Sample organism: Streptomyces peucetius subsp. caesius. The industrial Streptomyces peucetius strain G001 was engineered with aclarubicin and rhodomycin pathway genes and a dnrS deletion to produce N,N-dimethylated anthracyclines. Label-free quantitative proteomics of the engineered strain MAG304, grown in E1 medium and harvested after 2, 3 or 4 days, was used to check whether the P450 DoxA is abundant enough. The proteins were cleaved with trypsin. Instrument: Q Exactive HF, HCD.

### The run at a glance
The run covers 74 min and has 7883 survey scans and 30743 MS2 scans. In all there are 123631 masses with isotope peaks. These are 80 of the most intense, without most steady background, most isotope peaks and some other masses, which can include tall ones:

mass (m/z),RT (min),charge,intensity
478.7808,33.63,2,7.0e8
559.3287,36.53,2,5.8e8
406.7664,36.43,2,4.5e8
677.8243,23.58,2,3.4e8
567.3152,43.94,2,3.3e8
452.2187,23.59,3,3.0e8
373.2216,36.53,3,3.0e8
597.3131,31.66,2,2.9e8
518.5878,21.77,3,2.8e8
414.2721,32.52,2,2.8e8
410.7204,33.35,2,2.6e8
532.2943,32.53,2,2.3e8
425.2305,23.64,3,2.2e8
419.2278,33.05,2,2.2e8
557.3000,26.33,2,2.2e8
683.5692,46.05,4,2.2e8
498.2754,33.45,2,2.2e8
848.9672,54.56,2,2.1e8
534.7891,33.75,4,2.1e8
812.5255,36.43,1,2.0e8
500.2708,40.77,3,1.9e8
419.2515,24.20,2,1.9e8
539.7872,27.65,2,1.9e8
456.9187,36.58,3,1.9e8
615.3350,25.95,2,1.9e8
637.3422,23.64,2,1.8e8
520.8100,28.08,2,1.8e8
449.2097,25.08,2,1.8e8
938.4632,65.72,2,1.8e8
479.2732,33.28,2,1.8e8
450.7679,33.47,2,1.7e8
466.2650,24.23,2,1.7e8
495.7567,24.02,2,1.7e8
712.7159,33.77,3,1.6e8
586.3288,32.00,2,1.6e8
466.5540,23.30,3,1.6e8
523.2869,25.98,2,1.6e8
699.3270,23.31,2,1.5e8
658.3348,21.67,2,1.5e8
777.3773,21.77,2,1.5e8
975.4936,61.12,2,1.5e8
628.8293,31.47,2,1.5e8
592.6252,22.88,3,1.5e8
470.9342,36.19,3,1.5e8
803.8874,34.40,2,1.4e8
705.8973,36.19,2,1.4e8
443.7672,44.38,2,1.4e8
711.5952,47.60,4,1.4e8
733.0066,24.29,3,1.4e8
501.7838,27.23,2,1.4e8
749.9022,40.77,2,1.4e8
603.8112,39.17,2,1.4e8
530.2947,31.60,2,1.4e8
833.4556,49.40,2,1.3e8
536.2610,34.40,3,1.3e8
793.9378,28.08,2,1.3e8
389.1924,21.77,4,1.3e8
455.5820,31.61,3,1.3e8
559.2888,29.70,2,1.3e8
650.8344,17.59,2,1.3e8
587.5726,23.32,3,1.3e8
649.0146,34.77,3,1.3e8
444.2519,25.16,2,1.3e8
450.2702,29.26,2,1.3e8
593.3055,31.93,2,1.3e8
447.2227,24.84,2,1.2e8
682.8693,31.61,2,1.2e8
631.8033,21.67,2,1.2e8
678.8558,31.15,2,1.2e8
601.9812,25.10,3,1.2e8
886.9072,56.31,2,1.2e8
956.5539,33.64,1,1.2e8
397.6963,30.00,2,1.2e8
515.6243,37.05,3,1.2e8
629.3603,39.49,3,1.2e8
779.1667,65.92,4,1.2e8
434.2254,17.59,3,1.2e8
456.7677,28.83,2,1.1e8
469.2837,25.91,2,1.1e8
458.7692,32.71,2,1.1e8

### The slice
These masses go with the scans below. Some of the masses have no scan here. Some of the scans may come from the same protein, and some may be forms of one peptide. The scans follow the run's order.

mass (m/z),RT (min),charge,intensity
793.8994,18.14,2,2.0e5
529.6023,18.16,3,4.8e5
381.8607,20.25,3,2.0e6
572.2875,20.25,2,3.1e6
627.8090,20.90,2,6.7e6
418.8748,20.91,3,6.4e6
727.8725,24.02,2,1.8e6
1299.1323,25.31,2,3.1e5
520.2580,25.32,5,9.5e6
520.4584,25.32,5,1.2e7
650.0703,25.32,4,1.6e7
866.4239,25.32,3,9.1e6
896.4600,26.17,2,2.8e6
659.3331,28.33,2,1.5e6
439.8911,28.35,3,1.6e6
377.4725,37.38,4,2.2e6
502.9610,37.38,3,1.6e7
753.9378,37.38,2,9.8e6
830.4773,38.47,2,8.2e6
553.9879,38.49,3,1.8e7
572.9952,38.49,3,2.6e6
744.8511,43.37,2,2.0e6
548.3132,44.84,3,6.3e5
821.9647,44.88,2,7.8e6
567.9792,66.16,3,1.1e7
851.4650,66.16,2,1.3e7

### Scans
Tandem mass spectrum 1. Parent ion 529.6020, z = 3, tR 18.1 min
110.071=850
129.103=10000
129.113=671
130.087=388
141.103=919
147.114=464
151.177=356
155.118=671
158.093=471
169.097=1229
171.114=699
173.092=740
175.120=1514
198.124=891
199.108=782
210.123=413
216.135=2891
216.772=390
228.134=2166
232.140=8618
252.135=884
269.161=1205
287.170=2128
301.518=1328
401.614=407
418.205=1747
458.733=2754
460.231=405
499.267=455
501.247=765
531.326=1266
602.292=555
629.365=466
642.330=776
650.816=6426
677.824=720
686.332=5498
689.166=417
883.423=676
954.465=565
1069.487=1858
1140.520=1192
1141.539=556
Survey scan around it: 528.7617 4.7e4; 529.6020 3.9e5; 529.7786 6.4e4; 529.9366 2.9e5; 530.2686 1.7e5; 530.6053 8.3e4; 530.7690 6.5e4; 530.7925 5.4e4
Putative IDs:
1. SKAPATDNRLDADGR [99%]
Assignments:
* 129.113 = immonium R
* 141.103 = internal AP-CO
* 158.093 = y1-NH3
* 169.097 = internal AP
* 173.092 = internal AT
* 175.120 = y1
* 198.124 = b2-H2O
* 199.108 = b2-NH3
* 216.135 = b2
* 228.134 = b5++
* 232.140 = y2
* 269.161 = b3-H2O
* 287.170 = b3
* 418.205 = y4
* 458.733 = y8++
* 602.292 = y11++
* 650.816 = y12++
* 677.824 = y13-NH3++
* 686.332 = y13++

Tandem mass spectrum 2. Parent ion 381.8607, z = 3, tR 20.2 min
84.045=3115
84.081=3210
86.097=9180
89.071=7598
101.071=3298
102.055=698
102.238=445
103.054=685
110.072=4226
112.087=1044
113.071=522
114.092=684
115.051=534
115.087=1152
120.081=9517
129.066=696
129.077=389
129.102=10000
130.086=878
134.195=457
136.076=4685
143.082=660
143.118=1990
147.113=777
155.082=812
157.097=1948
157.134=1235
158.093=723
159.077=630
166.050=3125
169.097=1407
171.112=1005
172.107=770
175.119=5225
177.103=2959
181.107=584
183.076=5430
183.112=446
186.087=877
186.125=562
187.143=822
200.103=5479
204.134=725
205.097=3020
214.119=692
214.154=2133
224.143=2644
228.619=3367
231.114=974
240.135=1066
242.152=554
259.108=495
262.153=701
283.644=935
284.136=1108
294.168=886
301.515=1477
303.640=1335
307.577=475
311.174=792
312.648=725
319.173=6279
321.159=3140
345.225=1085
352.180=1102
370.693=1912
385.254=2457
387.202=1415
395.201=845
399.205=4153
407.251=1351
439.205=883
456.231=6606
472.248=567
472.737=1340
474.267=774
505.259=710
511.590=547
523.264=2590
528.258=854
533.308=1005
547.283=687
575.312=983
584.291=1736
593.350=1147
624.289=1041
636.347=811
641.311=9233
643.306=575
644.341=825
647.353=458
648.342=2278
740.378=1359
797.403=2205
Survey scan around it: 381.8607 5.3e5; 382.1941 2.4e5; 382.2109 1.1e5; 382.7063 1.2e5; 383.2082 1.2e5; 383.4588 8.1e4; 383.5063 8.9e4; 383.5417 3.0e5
Putative IDs:
1. AQFGVGQHGSR [99%]
Assignments:
* 84.045 = immonium Q-NH3
* 101.071 = immonium Q
* 110.072 = immonium H
* 112.087 = immonium R-NH3
* 120.081 = immonium F
* 129.102 = internal GV-CO
* 157.097 = internal GV
* 158.093 = y1-NH3
* 172.107 = a2
* 175.119 = y1
* 177.103 = internal FG-CO
* 183.076 = b2-NH3
* 186.087 = internal GQ
* 200.103 = b2
* 205.097 = internal FG
* 214.119 = internal GVG
* 228.619 = y4++
* 262.153 = y2
* 283.644 = y5-H2O++
* 284.136 = y5-NH3++
* 312.648 = y6-NH3++
* 319.173 = y3
* 321.159 = y6++
* 370.693 = y7++
* 399.205 = y8++
* 439.205 = y4-NH3
* 456.231 = y4
* 472.737 = y9++
* 528.258 = y10-NH3++
* 584.291 = y5
* 624.289 = y6-NH3
* 641.311 = y6
* 740.378 = y7
* 797.403 = y8

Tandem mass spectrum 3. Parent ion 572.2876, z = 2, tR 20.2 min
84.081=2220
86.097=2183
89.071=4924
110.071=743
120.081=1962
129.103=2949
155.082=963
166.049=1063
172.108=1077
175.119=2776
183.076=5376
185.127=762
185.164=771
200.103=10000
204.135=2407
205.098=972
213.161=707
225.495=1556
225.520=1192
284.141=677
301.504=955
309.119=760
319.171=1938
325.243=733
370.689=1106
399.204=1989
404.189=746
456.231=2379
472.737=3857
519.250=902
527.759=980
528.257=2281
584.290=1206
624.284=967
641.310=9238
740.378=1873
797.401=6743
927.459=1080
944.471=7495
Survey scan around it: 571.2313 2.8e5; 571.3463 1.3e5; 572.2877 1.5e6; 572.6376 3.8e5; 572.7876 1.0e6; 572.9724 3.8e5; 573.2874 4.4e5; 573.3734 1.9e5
Same neutral mass as scan 2, in a different charge state and at about the same time. Recurring here: scan 2's y4, y5, y6, y7, y7++, y8, y8++ and y9++.
Putative IDs:
1. AQFGVGQHGSR [99%]
Assignments:
* 110.071 = immonium H
* 120.081 = immonium F
* 172.108 = a2
* 175.119 = y1
* 183.076 = b2-NH3
* 200.103 = b2
* 205.098 = internal FG
* 319.171 = y3
* 370.689 = y7++
* 399.204 = y8++
* 404.189 = b4
* 456.231 = y4
* 472.737 = y9++
* 527.759 = y10-H2O++
* 528.257 = y10-NH3++
* 584.290 = y5
* 624.284 = y6-NH3
* 641.310 = y6
* 740.378 = y7
* 797.401 = y8
* 944.471 = y9

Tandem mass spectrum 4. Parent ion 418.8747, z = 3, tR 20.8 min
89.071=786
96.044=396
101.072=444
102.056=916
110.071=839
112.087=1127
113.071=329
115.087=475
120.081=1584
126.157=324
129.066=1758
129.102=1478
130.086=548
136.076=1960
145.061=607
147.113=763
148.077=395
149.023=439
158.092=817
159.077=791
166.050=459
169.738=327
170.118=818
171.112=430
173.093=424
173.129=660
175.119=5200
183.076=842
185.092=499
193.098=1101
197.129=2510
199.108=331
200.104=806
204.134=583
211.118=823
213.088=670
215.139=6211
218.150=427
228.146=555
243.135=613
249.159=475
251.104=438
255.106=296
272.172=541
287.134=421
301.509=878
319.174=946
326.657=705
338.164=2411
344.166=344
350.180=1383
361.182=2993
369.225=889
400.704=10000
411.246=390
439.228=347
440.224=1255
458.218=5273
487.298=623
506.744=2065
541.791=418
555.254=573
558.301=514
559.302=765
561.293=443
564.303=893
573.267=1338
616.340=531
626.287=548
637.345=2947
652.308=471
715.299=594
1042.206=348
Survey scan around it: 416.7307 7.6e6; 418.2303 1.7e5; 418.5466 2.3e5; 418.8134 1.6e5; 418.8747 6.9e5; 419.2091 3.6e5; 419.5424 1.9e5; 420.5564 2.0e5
Putative IDs:
1. EIPDARPDGER [99%]
Assignments:
* 102.056 = a1
* 112.087 = immonium R-NH3
* 158.092 = y1-NH3
* 175.119 = y1
* 185.092 = internal PD-CO
* 213.088 = internal PD
* 215.139 = a2
* 228.146 = internal AR
* 243.135 = b2
* 287.134 = y5++
* 338.164 = y9+++
* 361.182 = y3
* 400.704 = y7++
* 440.224 = internal PDAR
* 458.218 = y8++
* 506.744 = y9++
* 555.254 = y5-H2O
* 573.267 = y5
* 652.308 = internal PDARPD

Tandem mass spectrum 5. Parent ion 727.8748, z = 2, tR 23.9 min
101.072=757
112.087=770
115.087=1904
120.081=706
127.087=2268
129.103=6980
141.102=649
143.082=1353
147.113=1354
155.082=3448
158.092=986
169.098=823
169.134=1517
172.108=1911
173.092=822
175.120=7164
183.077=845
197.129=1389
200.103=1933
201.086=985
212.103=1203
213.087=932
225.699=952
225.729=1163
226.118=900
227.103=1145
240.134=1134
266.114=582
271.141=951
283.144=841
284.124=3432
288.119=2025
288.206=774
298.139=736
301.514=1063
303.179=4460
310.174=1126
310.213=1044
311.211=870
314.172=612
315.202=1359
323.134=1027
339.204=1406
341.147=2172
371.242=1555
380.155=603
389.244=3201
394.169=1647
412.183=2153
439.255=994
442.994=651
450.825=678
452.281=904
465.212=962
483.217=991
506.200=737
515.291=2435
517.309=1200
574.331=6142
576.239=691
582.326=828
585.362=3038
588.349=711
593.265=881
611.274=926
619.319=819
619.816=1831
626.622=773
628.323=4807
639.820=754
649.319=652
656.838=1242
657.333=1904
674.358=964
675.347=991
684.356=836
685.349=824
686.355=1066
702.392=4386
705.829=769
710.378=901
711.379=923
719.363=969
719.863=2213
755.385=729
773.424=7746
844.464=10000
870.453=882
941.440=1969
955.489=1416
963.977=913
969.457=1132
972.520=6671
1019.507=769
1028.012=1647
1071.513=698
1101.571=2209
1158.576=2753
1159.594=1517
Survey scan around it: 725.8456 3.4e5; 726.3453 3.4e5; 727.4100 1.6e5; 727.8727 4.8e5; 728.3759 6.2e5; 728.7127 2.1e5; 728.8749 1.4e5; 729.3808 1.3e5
Putative IDs:
1. GPQAAGEAEEIARR [45%]
From: Winged helix-turn-helix domain-containing protein (OGH68_35900, A0ABY6IH28), if the peptide is right
Assignments:
* 101.072 = immonium Q
* 112.087 = immonium R-NH3
* 127.087 = a2
* 155.082 = b2
* 158.092 = y1-NH3
* 175.120 = y1
* 200.103 = internal AAG
* 266.114 = b3-NH3
* 271.141 = internal QAA
* 283.144 = b3
* 314.172 = internal EIA
* 465.212 = b6-NH3
* 593.265 = b7-H2O
* 611.274 = b7
* 719.363 = precursor-NH3++
* 773.424 = y6
* 844.464 = y7
* 955.489 = y8-H2O
* 1101.571 = y10

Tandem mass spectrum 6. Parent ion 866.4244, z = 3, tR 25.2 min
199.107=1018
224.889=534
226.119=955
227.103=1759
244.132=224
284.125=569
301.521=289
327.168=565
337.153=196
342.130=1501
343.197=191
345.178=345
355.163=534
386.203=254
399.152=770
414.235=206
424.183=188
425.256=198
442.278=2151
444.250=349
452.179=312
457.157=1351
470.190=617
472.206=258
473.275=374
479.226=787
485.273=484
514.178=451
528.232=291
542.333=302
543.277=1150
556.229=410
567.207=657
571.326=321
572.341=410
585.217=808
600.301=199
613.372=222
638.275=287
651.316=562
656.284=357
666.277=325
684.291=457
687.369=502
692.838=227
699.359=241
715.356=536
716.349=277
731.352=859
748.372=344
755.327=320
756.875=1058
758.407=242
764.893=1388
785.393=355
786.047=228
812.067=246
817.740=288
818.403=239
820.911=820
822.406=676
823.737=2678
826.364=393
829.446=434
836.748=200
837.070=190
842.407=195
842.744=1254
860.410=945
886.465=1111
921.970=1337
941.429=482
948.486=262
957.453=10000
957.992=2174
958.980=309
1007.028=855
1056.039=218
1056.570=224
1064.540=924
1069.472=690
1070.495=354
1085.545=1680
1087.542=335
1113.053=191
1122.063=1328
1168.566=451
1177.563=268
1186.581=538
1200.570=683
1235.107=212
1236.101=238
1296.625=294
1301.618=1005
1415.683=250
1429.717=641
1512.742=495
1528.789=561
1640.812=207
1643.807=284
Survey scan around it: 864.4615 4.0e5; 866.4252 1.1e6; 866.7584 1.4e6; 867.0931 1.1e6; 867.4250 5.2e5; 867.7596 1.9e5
Putative IDs:
1. AGPEDDVAAKDVKTDKPEC(+57.02)EPVAR [99%]
Assignments:
* 199.107 = internal PE-CO
* 226.119 = b3
* 227.103 = internal PE
* 244.132 = internal KD
* 284.125 = internal GPE
* 327.168 = a4
* 337.153 = b4-H2O
* 342.130 = internal PED
* 343.197 = internal KDV
* 345.178 = internal KTD
* 355.163 = b4
* 386.203 = internal AAKD
* 399.152 = internal GPED
* 414.235 = internal AKDV
* 425.256 = y4-NH3
* 442.278 = y4
* 444.250 = internal DVKT
* 452.179 = b5-H2O
* 457.157 = internal PEDD
* 470.190 = b5
* 473.275 = internal KTDK
* 479.226 = y8++
* 543.277 = y9++
* 556.229 = internal PEDDV
* 567.207 = b6-H2O
* 571.326 = y5
* 585.217 = b6
* 651.316 = y11++
* 666.277 = b7-H2O
* 684.291 = b7
* 699.359 = b14++
* 715.356 = y12++
* 731.352 = y6
* 755.327 = b8
* 756.875 = b15++
* 764.893 = y13++
* 820.911 = b16++
* 822.406 = y14++
* 823.737 = y22+++
* 826.364 = b9
* 842.744 = y23+++
* 860.410 = precursor-H2O+++
* 886.465 = y15++
* 921.970 = y16++
* 948.486 = y17-H2O++
* 957.453 = y8
* 1007.028 = y18++
* 1056.039 = y19-NH3++
* 1064.540 = y19++
* 1069.472 = b11
* 1085.545 = y9
* 1113.053 = y20-H2O++
* 1122.063 = y20++
* 1168.566 = b12
* 1177.563 = y21-H2O++
* 1186.581 = y21++
* 1200.570 = y10
* 1235.107 = y22++
* 1296.625 = b13
* 1301.618 = y11
* 1429.717 = y12
* 1512.742 = b15
* 1528.789 = y13
* 1640.812 = b16
* 1643.807 = y14

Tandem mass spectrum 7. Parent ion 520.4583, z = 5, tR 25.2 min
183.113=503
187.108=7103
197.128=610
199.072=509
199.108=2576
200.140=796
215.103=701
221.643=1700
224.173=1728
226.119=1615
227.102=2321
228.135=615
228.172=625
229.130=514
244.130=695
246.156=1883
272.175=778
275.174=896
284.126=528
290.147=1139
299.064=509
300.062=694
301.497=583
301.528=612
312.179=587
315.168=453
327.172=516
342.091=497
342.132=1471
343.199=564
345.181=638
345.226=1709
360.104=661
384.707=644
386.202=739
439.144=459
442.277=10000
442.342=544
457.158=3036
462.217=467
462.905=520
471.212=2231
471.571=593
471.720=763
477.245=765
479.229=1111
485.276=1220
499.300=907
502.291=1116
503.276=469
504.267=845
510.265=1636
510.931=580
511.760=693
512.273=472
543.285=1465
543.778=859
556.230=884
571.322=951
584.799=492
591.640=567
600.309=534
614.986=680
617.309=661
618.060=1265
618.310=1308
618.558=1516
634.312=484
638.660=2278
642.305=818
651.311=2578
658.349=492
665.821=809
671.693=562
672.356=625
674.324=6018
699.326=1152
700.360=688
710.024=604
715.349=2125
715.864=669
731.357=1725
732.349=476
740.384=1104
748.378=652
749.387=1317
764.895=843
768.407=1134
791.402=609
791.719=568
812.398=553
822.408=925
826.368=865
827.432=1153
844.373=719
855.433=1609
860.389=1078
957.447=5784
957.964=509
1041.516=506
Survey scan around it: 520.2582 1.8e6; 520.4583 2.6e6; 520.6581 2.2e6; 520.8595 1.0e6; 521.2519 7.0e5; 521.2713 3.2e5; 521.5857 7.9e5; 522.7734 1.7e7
Putative IDs:
1. AGPEDDVAAKDVKTDKPEC(+57.02)EPVAR picked at isotope +1 [99%]
Assignments:
* 221.643 = y4++
* 226.119 = b3
* 229.130 = y2-NH3
* 246.156 = y2
* 284.126 = internal GPE
* 315.168 = internal AKD
* 342.132 = internal PED
* 343.199 = internal KDV
* 345.226 = y3
* 360.104 = internal EDD
* 386.202 = internal AAKD
* 442.277 = y4
* 457.158 = internal PEDD
* 477.245 = y12+++
* 479.229 = y8++
* 510.265 = y13+++
* 556.230 = internal PEDDV
* 571.322 = y5
* 614.986 = y16+++
* 638.660 = y17+++
* 642.305 = y11-H2O++
* 651.311 = y11++
* 671.693 = y18+++
* 710.024 = y19+++
* 715.349 = y12++
* 731.357 = y6
* 748.378 = y20+++
* 764.895 = y13++
* 812.398 = b16-NH3++
* 822.408 = y14++
* 826.368 = b9
* 860.389 = y7
* 957.447 = y8

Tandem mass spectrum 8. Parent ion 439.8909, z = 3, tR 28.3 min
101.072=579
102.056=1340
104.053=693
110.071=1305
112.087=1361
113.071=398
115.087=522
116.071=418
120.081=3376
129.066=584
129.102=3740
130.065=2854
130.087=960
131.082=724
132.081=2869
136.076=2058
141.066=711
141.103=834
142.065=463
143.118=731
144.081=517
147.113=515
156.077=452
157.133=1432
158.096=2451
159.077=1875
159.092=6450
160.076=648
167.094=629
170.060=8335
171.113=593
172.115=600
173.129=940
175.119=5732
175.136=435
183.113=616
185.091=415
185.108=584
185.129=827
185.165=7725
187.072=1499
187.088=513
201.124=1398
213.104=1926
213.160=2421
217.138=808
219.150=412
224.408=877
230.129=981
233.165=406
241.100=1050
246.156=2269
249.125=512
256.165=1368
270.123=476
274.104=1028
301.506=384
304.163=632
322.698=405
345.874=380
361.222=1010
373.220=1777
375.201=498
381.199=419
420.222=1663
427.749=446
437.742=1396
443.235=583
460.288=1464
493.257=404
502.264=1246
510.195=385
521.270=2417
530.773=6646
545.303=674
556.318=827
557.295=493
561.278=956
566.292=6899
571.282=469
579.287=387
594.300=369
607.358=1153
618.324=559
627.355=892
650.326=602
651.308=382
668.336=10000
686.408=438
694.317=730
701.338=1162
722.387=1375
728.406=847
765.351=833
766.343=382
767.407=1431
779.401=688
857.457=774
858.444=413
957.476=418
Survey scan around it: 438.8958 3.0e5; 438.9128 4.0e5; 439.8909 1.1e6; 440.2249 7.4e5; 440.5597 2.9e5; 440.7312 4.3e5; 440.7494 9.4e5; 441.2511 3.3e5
Putative IDs:
1. WAGEETALRER [99%]
Assignments:
* 102.056 = immonium E
* 112.087 = immonium R-NH3
* 159.092 = immonium W
* 175.119 = y1
* 230.129 = a2
* 304.163 = y2
* 322.698 = y5++
* 373.220 = y6++
* 437.742 = y7++
* 443.235 = y3-NH3
* 493.257 = y8-H2O++
* 502.264 = y8++
* 530.773 = y9++
* 556.318 = y4-NH3
* 566.292 = y10++
* 627.355 = y5-NH3
* 728.406 = y6-NH3
* 857.457 = y7-NH3

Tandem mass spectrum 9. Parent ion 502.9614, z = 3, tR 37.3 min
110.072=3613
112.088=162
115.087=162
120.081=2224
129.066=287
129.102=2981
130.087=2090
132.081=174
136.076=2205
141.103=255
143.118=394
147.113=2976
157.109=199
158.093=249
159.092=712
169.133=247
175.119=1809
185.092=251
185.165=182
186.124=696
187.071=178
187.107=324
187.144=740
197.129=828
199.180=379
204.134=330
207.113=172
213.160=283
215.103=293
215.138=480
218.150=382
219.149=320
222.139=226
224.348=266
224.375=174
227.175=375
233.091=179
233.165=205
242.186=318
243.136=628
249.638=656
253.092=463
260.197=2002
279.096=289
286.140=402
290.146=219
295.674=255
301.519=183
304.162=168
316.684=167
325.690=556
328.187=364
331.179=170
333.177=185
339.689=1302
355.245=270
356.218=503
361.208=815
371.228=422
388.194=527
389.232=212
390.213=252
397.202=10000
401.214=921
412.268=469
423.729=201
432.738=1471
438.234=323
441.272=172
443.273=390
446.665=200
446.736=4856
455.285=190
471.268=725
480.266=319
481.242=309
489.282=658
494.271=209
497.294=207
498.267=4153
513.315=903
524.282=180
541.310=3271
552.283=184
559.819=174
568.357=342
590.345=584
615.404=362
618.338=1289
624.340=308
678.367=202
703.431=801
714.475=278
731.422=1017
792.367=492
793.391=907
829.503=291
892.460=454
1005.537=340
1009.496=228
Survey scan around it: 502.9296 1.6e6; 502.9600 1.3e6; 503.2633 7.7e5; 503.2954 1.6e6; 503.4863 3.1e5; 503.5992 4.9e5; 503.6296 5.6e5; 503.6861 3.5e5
Putative IDs:
1. RVVGEHDVLIEIK [99%]
Assignments:
* 110.072 = immonium H
* 112.088 = immonium R-NH3
* 120.081 = b2-NH3++
* 129.102 = y1-H2O
* 130.087 = y1-NH3
* 147.113 = y1
* 185.165 = internal VL-CO
* 187.071 = internal GE
* 187.107 = internal DV-CO
* 199.180 = internal LI-CO
* 213.160 = internal VL
* 215.103 = internal DV
* 215.138 = internal IE-CO
* 227.175 = internal LI
* 242.186 = y2-H2O
* 243.136 = internal IE
* 253.092 = internal HD
* 260.197 = y2
* 286.140 = internal VGE
* 328.187 = internal DVL
* 331.179 = b6-NH3++
* 339.689 = b6++
* 355.245 = b3
* 356.218 = internal LIE
* 371.228 = y3-H2O
* 388.194 = b7-H2O++
* 389.232 = y3
* 397.202 = b7++
* 412.268 = b4
* 441.272 = internal DVLI
* 446.736 = b8++
* 455.285 = internal VLIE
* 494.271 = b9-H2O++
* 513.315 = a5
* 524.282 = b5-NH3
* 541.310 = b5
* 559.819 = b10++
* 615.404 = y5
* 624.340 = b11++
* 678.367 = b6
* 714.475 = y6
* 793.391 = b7
* 829.503 = y7
* 892.460 = b8
* 1005.537 = b9
Another precursor seems to contribute: SRQVFLYDPPER (3+, m/z 502.93): y1 175.119, y2 304.162, y3 401.214, b4 471.268, y4 498.267, b5 618.338, b6 731.422

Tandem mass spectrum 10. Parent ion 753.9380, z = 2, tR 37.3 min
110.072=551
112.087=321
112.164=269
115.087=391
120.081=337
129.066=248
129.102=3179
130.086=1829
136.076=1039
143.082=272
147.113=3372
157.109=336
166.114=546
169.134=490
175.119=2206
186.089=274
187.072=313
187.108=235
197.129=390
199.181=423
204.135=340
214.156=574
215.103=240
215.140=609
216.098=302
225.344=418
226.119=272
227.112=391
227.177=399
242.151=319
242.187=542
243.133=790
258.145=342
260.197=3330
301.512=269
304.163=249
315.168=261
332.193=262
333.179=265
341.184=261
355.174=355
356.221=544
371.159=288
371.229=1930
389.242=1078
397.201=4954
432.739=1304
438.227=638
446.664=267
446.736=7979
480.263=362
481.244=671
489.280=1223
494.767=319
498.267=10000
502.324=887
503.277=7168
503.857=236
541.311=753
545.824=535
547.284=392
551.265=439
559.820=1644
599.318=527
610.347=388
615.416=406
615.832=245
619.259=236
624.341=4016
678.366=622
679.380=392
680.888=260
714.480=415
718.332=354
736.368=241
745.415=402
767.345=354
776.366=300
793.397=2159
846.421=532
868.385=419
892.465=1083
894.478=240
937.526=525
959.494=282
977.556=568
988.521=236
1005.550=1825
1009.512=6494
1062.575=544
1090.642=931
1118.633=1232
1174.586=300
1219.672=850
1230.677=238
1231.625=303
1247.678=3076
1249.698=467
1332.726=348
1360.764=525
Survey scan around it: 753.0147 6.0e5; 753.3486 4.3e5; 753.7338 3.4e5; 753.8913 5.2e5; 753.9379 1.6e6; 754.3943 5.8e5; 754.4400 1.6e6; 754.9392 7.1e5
Same neutral mass as scan 9, in a different charge state and at about the same time. Shared peaks include scan 9's b8++, b9, b10++, b11++, y1, y2, y3 and y6.
Putative IDs:
1. RVVGEHDVLIEIK [99%]
Assignments:
* 110.072 = immonium H
* 112.087 = immonium R-NH3
* 129.102 = y1-H2O
* 130.086 = y1-NH3
* 147.113 = y1
* 187.072 = internal GE
* 187.108 = internal DV-CO
* 199.181 = internal LI-CO
* 215.103 = internal DV
* 215.140 = internal IE-CO
* 227.177 = internal LI
* 242.187 = y2-H2O
* 243.133 = internal IE
* 260.197 = y2
* 356.221 = internal LIE
* 371.229 = y3-H2O
* 389.242 = y3
* 397.201 = b7++
* 438.227 = b8-NH3++
* 446.736 = b8++
* 494.767 = b9-NH3++
* 502.324 = y4
* 503.277 = b9++
* 541.311 = b5
* 559.820 = b10++
* 615.832 = b11-NH3++
* 624.341 = b11++
* 678.366 = b6
* 680.888 = b12++
* 714.480 = y6
* 776.366 = b7-NH3
* 793.397 = b7
* 892.465 = b8
* 977.556 = a9
* 988.521 = b9-NH3
* 1005.550 = b9
* 1090.642 = a10
* 1118.633 = b10
* 1247.678 = b11
* 1360.764 = b12

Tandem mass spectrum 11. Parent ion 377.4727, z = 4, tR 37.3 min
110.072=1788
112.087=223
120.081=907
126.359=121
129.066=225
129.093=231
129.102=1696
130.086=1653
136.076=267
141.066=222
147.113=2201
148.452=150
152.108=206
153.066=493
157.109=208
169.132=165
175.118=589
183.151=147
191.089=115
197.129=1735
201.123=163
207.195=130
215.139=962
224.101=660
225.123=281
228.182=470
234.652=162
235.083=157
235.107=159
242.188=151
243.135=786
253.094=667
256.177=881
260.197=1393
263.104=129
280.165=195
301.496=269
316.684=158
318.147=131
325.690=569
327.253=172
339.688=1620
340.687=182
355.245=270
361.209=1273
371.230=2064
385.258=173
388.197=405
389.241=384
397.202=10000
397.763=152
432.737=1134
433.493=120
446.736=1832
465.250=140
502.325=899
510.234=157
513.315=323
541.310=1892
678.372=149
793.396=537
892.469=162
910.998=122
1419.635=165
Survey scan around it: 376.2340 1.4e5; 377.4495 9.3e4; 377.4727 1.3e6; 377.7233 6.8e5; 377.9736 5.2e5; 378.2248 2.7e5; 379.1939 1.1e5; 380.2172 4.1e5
Same neutral mass as scan 10, at another charge and at about the same time. Recurring here: that scan's b7, b7++, b8, b8++, y1, y2, y3 and y4.
Putative IDs:
1. RVVGEHDVLIEIK [99%]
Assignments:
* 110.072 = immonium H
* 112.087 = immonium R-NH3
* 120.081 = b2-NH3++
* 129.102 = y1-H2O
* 130.086 = y1-NH3
* 147.113 = y1
* 215.139 = internal IE-CO
* 225.123 = internal IE-H2O
* 228.182 = a2
* 242.188 = y2-H2O
* 243.135 = internal IE
* 253.094 = internal HD
* 256.177 = b2
* 260.197 = y2
* 327.253 = a3
* 339.688 = b6++
* 355.245 = b3
* 371.230 = y3-H2O
* 388.197 = b7-H2O++
* 389.241 = y3
* 397.202 = b7++
* 446.736 = b8++
* 465.250 = internal HDVL
* 502.325 = y4
* 513.315 = a5
* 541.310 = b5
* 678.372 = b6
* 793.396 = b7
* 892.469 = b8

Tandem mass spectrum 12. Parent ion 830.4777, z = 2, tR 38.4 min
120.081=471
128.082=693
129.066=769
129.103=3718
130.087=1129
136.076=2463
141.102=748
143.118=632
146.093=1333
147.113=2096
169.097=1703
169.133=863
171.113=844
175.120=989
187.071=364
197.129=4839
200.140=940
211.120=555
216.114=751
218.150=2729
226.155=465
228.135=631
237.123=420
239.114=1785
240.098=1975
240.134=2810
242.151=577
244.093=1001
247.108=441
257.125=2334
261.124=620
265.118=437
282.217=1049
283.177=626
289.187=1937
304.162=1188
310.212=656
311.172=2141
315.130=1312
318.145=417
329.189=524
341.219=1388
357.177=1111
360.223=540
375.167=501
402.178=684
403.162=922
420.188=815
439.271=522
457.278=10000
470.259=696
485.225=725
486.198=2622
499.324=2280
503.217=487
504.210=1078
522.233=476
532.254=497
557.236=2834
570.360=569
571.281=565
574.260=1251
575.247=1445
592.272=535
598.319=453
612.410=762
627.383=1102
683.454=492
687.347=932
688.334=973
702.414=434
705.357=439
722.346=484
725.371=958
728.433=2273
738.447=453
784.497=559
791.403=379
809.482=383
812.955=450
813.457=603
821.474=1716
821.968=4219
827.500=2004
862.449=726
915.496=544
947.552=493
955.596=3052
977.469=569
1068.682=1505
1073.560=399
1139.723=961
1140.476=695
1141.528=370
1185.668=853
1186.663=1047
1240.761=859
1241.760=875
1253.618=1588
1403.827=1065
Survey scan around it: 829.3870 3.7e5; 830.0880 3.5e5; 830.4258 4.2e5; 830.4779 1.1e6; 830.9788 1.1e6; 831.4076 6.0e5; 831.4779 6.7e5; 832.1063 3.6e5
Putative IDs:
1. QQYTAIKVTGIPAAAK [99%]
Assignments:
* 129.103 = y1-H2O
* 130.087 = y1-NH3
* 136.076 = immonium Y
* 141.102 = internal PA-CO
* 143.118 = internal GI-CO
* 147.113 = y1
* 169.097 = internal PA
* 171.113 = internal GI
* 200.140 = y2-H2O
* 218.150 = y2
* 237.123 = internal YT-CO
* 239.114 = b2-H2O
* 240.098 = b2-NH3
* 240.134 = internal PAA
* 247.108 = internal YT-H2O
* 257.125 = b2
* 265.118 = internal YT
* 289.187 = y3
* 311.172 = internal PAAA
* 360.223 = y4
* 402.178 = b3-H2O
* 403.162 = b3-NH3
* 420.188 = b3
* 457.278 = y5
* 504.210 = b4-NH3
* 570.360 = y6
* 574.260 = b5-H2O
* 575.247 = b5-NH3
* 592.272 = b5
* 627.383 = y7
* 687.347 = b6-H2O
* 688.334 = b6-NH3
* 702.414 = y14++
* 705.357 = b6
* 728.433 = y8
* 809.482 = y9-H2O
* 821.474 = precursor-H2O++
* 821.968 = precursor-NH3++
* 827.500 = y9
* 915.496 = b8-NH3
* 955.596 = y10
* 1068.682 = y11
* 1073.560 = b10-NH3
* 1139.723 = y12
* 1185.668 = b11-H2O
* 1186.663 = b11-H2O iso1
* 1240.761 = y13
* 1241.760 = y13 iso1
* 1403.827 = y14

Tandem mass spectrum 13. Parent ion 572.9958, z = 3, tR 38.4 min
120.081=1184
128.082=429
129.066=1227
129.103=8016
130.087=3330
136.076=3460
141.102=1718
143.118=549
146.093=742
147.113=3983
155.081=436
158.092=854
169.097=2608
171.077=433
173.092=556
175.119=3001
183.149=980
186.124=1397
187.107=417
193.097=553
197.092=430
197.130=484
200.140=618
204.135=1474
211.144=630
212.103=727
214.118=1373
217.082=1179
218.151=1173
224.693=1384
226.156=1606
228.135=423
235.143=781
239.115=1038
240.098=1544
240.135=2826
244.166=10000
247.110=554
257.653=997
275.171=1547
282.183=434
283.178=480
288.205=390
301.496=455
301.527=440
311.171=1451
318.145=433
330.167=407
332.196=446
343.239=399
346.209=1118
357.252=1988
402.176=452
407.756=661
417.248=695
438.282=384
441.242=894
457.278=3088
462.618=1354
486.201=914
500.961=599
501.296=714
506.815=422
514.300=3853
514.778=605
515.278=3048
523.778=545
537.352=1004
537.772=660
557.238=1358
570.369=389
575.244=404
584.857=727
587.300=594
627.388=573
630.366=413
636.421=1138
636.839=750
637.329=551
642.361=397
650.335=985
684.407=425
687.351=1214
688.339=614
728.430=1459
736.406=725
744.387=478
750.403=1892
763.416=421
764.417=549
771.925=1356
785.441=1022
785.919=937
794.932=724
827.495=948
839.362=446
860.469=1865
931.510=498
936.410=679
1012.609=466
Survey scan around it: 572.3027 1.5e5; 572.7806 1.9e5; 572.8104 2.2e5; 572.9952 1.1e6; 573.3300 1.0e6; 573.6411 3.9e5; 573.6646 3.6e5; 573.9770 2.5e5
Putative IDs: not identified

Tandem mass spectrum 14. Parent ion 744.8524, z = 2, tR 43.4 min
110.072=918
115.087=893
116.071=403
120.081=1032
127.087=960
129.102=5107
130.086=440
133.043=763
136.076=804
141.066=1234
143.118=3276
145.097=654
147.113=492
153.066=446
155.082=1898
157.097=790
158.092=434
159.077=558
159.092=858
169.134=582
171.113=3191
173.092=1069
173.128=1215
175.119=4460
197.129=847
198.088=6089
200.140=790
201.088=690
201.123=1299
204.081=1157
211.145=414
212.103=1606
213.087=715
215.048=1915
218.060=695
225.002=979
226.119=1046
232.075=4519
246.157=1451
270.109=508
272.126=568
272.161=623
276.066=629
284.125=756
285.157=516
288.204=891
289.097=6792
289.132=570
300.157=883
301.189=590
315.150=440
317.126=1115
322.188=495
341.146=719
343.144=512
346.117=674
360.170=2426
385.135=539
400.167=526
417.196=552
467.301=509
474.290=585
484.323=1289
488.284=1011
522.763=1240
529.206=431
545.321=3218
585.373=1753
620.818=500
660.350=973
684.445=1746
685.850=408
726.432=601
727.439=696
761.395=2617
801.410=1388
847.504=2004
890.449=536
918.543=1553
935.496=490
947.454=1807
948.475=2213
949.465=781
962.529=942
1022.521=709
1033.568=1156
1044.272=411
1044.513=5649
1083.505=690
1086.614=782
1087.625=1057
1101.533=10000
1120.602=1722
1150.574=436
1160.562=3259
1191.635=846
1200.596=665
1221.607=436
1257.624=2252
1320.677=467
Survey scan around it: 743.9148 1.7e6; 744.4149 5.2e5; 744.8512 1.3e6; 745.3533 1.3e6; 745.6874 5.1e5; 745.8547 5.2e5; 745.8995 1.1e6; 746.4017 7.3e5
Putative IDs:
1. AC(+57.02)GVGPGETDAWLR [99%]
Assignments:
* 133.043 = immonium C(cam)
* 158.092 = y1-NH3
* 159.092 = immonium W
* 175.119 = y1
* 204.081 = a2
* 212.103 = internal GPG
* 232.075 = b2
* 284.125 = internal PGE
* 288.204 = y2
* 289.097 = b3
* 317.126 = internal C(+57.02)GV
* 341.146 = internal GPGE
* 522.763 = y9++
* 545.321 = y4
* 660.350 = y5
* 761.395 = y6
* 947.454 = y8
* 1044.513 = y9
* 1101.533 = y10
* 1200.596 = y11
* 1257.624 = y12
Another precursor seems to contribute: ATGVDC(+57.02)VGDAKPDFPTDLEAR (3+, m/z 745.35): b2 173.092, y2 246.157, y4 488.284, y7 801.410, y8 948.475, y10 1160.562

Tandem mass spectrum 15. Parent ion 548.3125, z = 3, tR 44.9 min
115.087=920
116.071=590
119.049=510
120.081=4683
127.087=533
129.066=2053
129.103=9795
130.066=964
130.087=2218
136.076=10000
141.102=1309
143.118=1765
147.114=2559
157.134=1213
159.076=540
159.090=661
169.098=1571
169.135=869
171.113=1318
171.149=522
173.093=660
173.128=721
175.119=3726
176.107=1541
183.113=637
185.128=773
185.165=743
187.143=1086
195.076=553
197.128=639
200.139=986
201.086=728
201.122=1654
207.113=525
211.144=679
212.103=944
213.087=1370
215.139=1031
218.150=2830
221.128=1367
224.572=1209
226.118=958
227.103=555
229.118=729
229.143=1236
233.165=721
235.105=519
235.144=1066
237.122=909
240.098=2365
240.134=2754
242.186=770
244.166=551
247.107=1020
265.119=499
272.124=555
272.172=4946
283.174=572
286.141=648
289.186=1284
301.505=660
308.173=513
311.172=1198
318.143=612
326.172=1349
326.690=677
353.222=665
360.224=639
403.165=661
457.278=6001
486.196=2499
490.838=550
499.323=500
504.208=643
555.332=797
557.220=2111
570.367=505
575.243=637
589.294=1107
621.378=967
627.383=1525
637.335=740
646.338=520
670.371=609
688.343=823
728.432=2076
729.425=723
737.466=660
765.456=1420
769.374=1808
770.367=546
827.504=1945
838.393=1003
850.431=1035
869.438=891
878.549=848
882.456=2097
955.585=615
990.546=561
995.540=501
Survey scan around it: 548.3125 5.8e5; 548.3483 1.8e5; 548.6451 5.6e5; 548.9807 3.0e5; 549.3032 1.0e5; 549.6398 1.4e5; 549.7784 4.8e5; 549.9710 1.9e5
Relative to scan 12, this peptide measures about 17.03 Da lighter. Shared peaks include that scan's y3, y4, y5, y6, y7, y8, y9 and y10. Moved by the same mass: that scan's b2 to 240.098, b3 to 403.165, b5 to 575.243, b6 to 688.343.
Putative IDs:
1. (-17.03)-QQYTAIKVTGIPAAAK [99%]
Assignments:
* 129.103 = y1-H2O
* 130.087 = y1-NH3
* 136.076 = immonium Y
* 147.114 = y1
* 200.139 = y2-H2O
* 201.122 = y2-NH3
* 212.103 = a2
* 218.150 = y2
* 229.143 = y5++
* 240.098 = b2
* 240.134 = internal PAA
* 289.186 = y3
* 311.172 = internal PAAA
* 353.222 = internal IPAA
* 360.224 = y4
* 403.165 = b3
* 457.278 = y5
* 486.196 = b4-H2O
* 504.208 = b4
* 570.367 = y6
* 575.243 = b5
* 627.383 = y7
* 688.343 = b6
* 728.432 = y8
* 827.504 = y9
* 955.585 = y10

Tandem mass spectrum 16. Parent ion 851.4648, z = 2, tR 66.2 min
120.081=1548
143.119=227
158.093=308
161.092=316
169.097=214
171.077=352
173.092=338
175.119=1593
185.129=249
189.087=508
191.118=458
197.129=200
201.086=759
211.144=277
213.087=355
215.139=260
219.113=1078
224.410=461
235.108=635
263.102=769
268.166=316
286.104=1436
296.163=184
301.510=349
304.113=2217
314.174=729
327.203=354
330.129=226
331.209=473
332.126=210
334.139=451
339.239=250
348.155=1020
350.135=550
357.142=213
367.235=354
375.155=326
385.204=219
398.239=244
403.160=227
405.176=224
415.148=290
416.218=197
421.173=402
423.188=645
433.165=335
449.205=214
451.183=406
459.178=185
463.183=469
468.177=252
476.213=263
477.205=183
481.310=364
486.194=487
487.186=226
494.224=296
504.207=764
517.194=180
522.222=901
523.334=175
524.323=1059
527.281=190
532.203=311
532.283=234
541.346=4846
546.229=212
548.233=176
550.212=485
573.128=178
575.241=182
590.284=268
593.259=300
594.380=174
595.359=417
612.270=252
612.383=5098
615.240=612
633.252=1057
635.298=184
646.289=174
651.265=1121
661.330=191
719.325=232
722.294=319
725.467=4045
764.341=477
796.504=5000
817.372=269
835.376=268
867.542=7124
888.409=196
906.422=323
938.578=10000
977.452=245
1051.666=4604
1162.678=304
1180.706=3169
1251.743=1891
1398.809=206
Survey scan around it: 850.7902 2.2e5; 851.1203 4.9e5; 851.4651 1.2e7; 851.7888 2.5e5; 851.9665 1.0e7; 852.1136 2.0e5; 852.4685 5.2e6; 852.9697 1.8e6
Putative IDs:
1. TSDFAEIAAALAPIGVR [99%]
Assignments:
* 120.081 = immonium F
* 158.093 = y1-NH3
* 161.092 = a2
* 169.097 = internal AP
* 171.077 = b2-H2O
* 173.092 = internal AE-CO
* 175.119 = y1
* 185.129 = internal IA
* 189.087 = b2
* 191.118 = internal FA-CO
* 201.086 = internal AE
* 211.144 = internal PI
* 219.113 = internal FA
* 235.108 = internal DF-CO
* 263.102 = internal DF
* 268.166 = internal PIG
* 286.104 = b3-H2O
* 304.113 = b3
* 327.203 = internal IAAA
* 331.209 = y3
* 332.126 = internal SDF-H2O
* 334.139 = internal DFA
* 348.155 = internal FAE
* 350.135 = internal SDF
* 367.235 = internal PIGV
* 421.173 = internal SDFA
* 423.188 = a4
* 451.183 = b4
* 463.183 = internal DFAE
* 494.224 = a5
* 504.207 = b5-H2O
* 522.222 = b5
* 524.323 = y5-NH3
* 541.346 = y5
* 595.359 = y6-NH3
* 612.383 = y6
* 633.252 = b6-H2O
* 651.265 = b6
* 725.467 = y7
* 764.341 = b7
* 796.504 = y8
* 817.372 = b8-H2O
* 835.376 = b8
* 867.542 = y9
* 888.409 = b9-H2O
* 906.422 = b9
* 938.578 = y10
* 977.452 = b10
* 1051.666 = y11
* 1180.706 = y12
* 1251.743 = y13
* 1398.809 = y14

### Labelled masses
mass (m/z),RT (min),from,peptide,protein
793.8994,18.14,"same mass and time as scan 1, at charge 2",SKAPATDNRLDADGR,-
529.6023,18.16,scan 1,SKAPATDNRLDADGR,-
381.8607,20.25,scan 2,AQFGVGQHGSR,-
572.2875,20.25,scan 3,AQFGVGQHGSR,-
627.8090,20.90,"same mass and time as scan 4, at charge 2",EIPDARPDGER,-
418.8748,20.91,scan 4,EIPDARPDGER,-
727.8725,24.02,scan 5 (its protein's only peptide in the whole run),GPQAAGEAEEIARR (only a guess),"Winged helix-turn-helix domain-containing protein (A0ABY6IH28), if the peptide is right (rests on one peptide)"
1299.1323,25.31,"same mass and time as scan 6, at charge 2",AGPEDDVAAKDVKTDKPEC(+57.02)EPVAR,-
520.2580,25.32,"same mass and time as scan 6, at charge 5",AGPEDDVAAKDVKTDKPEC(+57.02)EPVAR,-
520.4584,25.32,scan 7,AGPEDDVAAKDVKTDKPEC(+57.02)EPVAR picked at isotope +1,-
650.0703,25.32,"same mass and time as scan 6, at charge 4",AGPEDDVAAKDVKTDKPEC(+57.02)EPVAR,-
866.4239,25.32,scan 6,AGPEDDVAAKDVKTDKPEC(+57.02)EPVAR,-
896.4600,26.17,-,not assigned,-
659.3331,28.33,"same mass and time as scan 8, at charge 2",WAGEETALRER,-
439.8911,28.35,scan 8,WAGEETALRER,-
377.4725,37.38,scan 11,RVVGEHDVLIEIK,-
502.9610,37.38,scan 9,RVVGEHDVLIEIK,-
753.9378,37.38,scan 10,RVVGEHDVLIEIK,-
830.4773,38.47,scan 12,QQYTAIKVTGIPAAAK,-
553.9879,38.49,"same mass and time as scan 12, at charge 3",QQYTAIKVTGIPAAAK,-
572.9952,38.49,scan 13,not assigned,-
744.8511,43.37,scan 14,AC(+57.02)GVGPGETDAWLR,-
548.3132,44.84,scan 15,(-17.03)-QQYTAIKVTGIPAAAK,-
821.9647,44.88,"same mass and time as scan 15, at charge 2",(-17.03)-QQYTAIKVTGIPAAAK,-
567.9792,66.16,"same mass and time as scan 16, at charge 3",TSDFAEIAAALAPIGVR,-
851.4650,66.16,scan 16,TSDFAEIAAALAPIGVR,-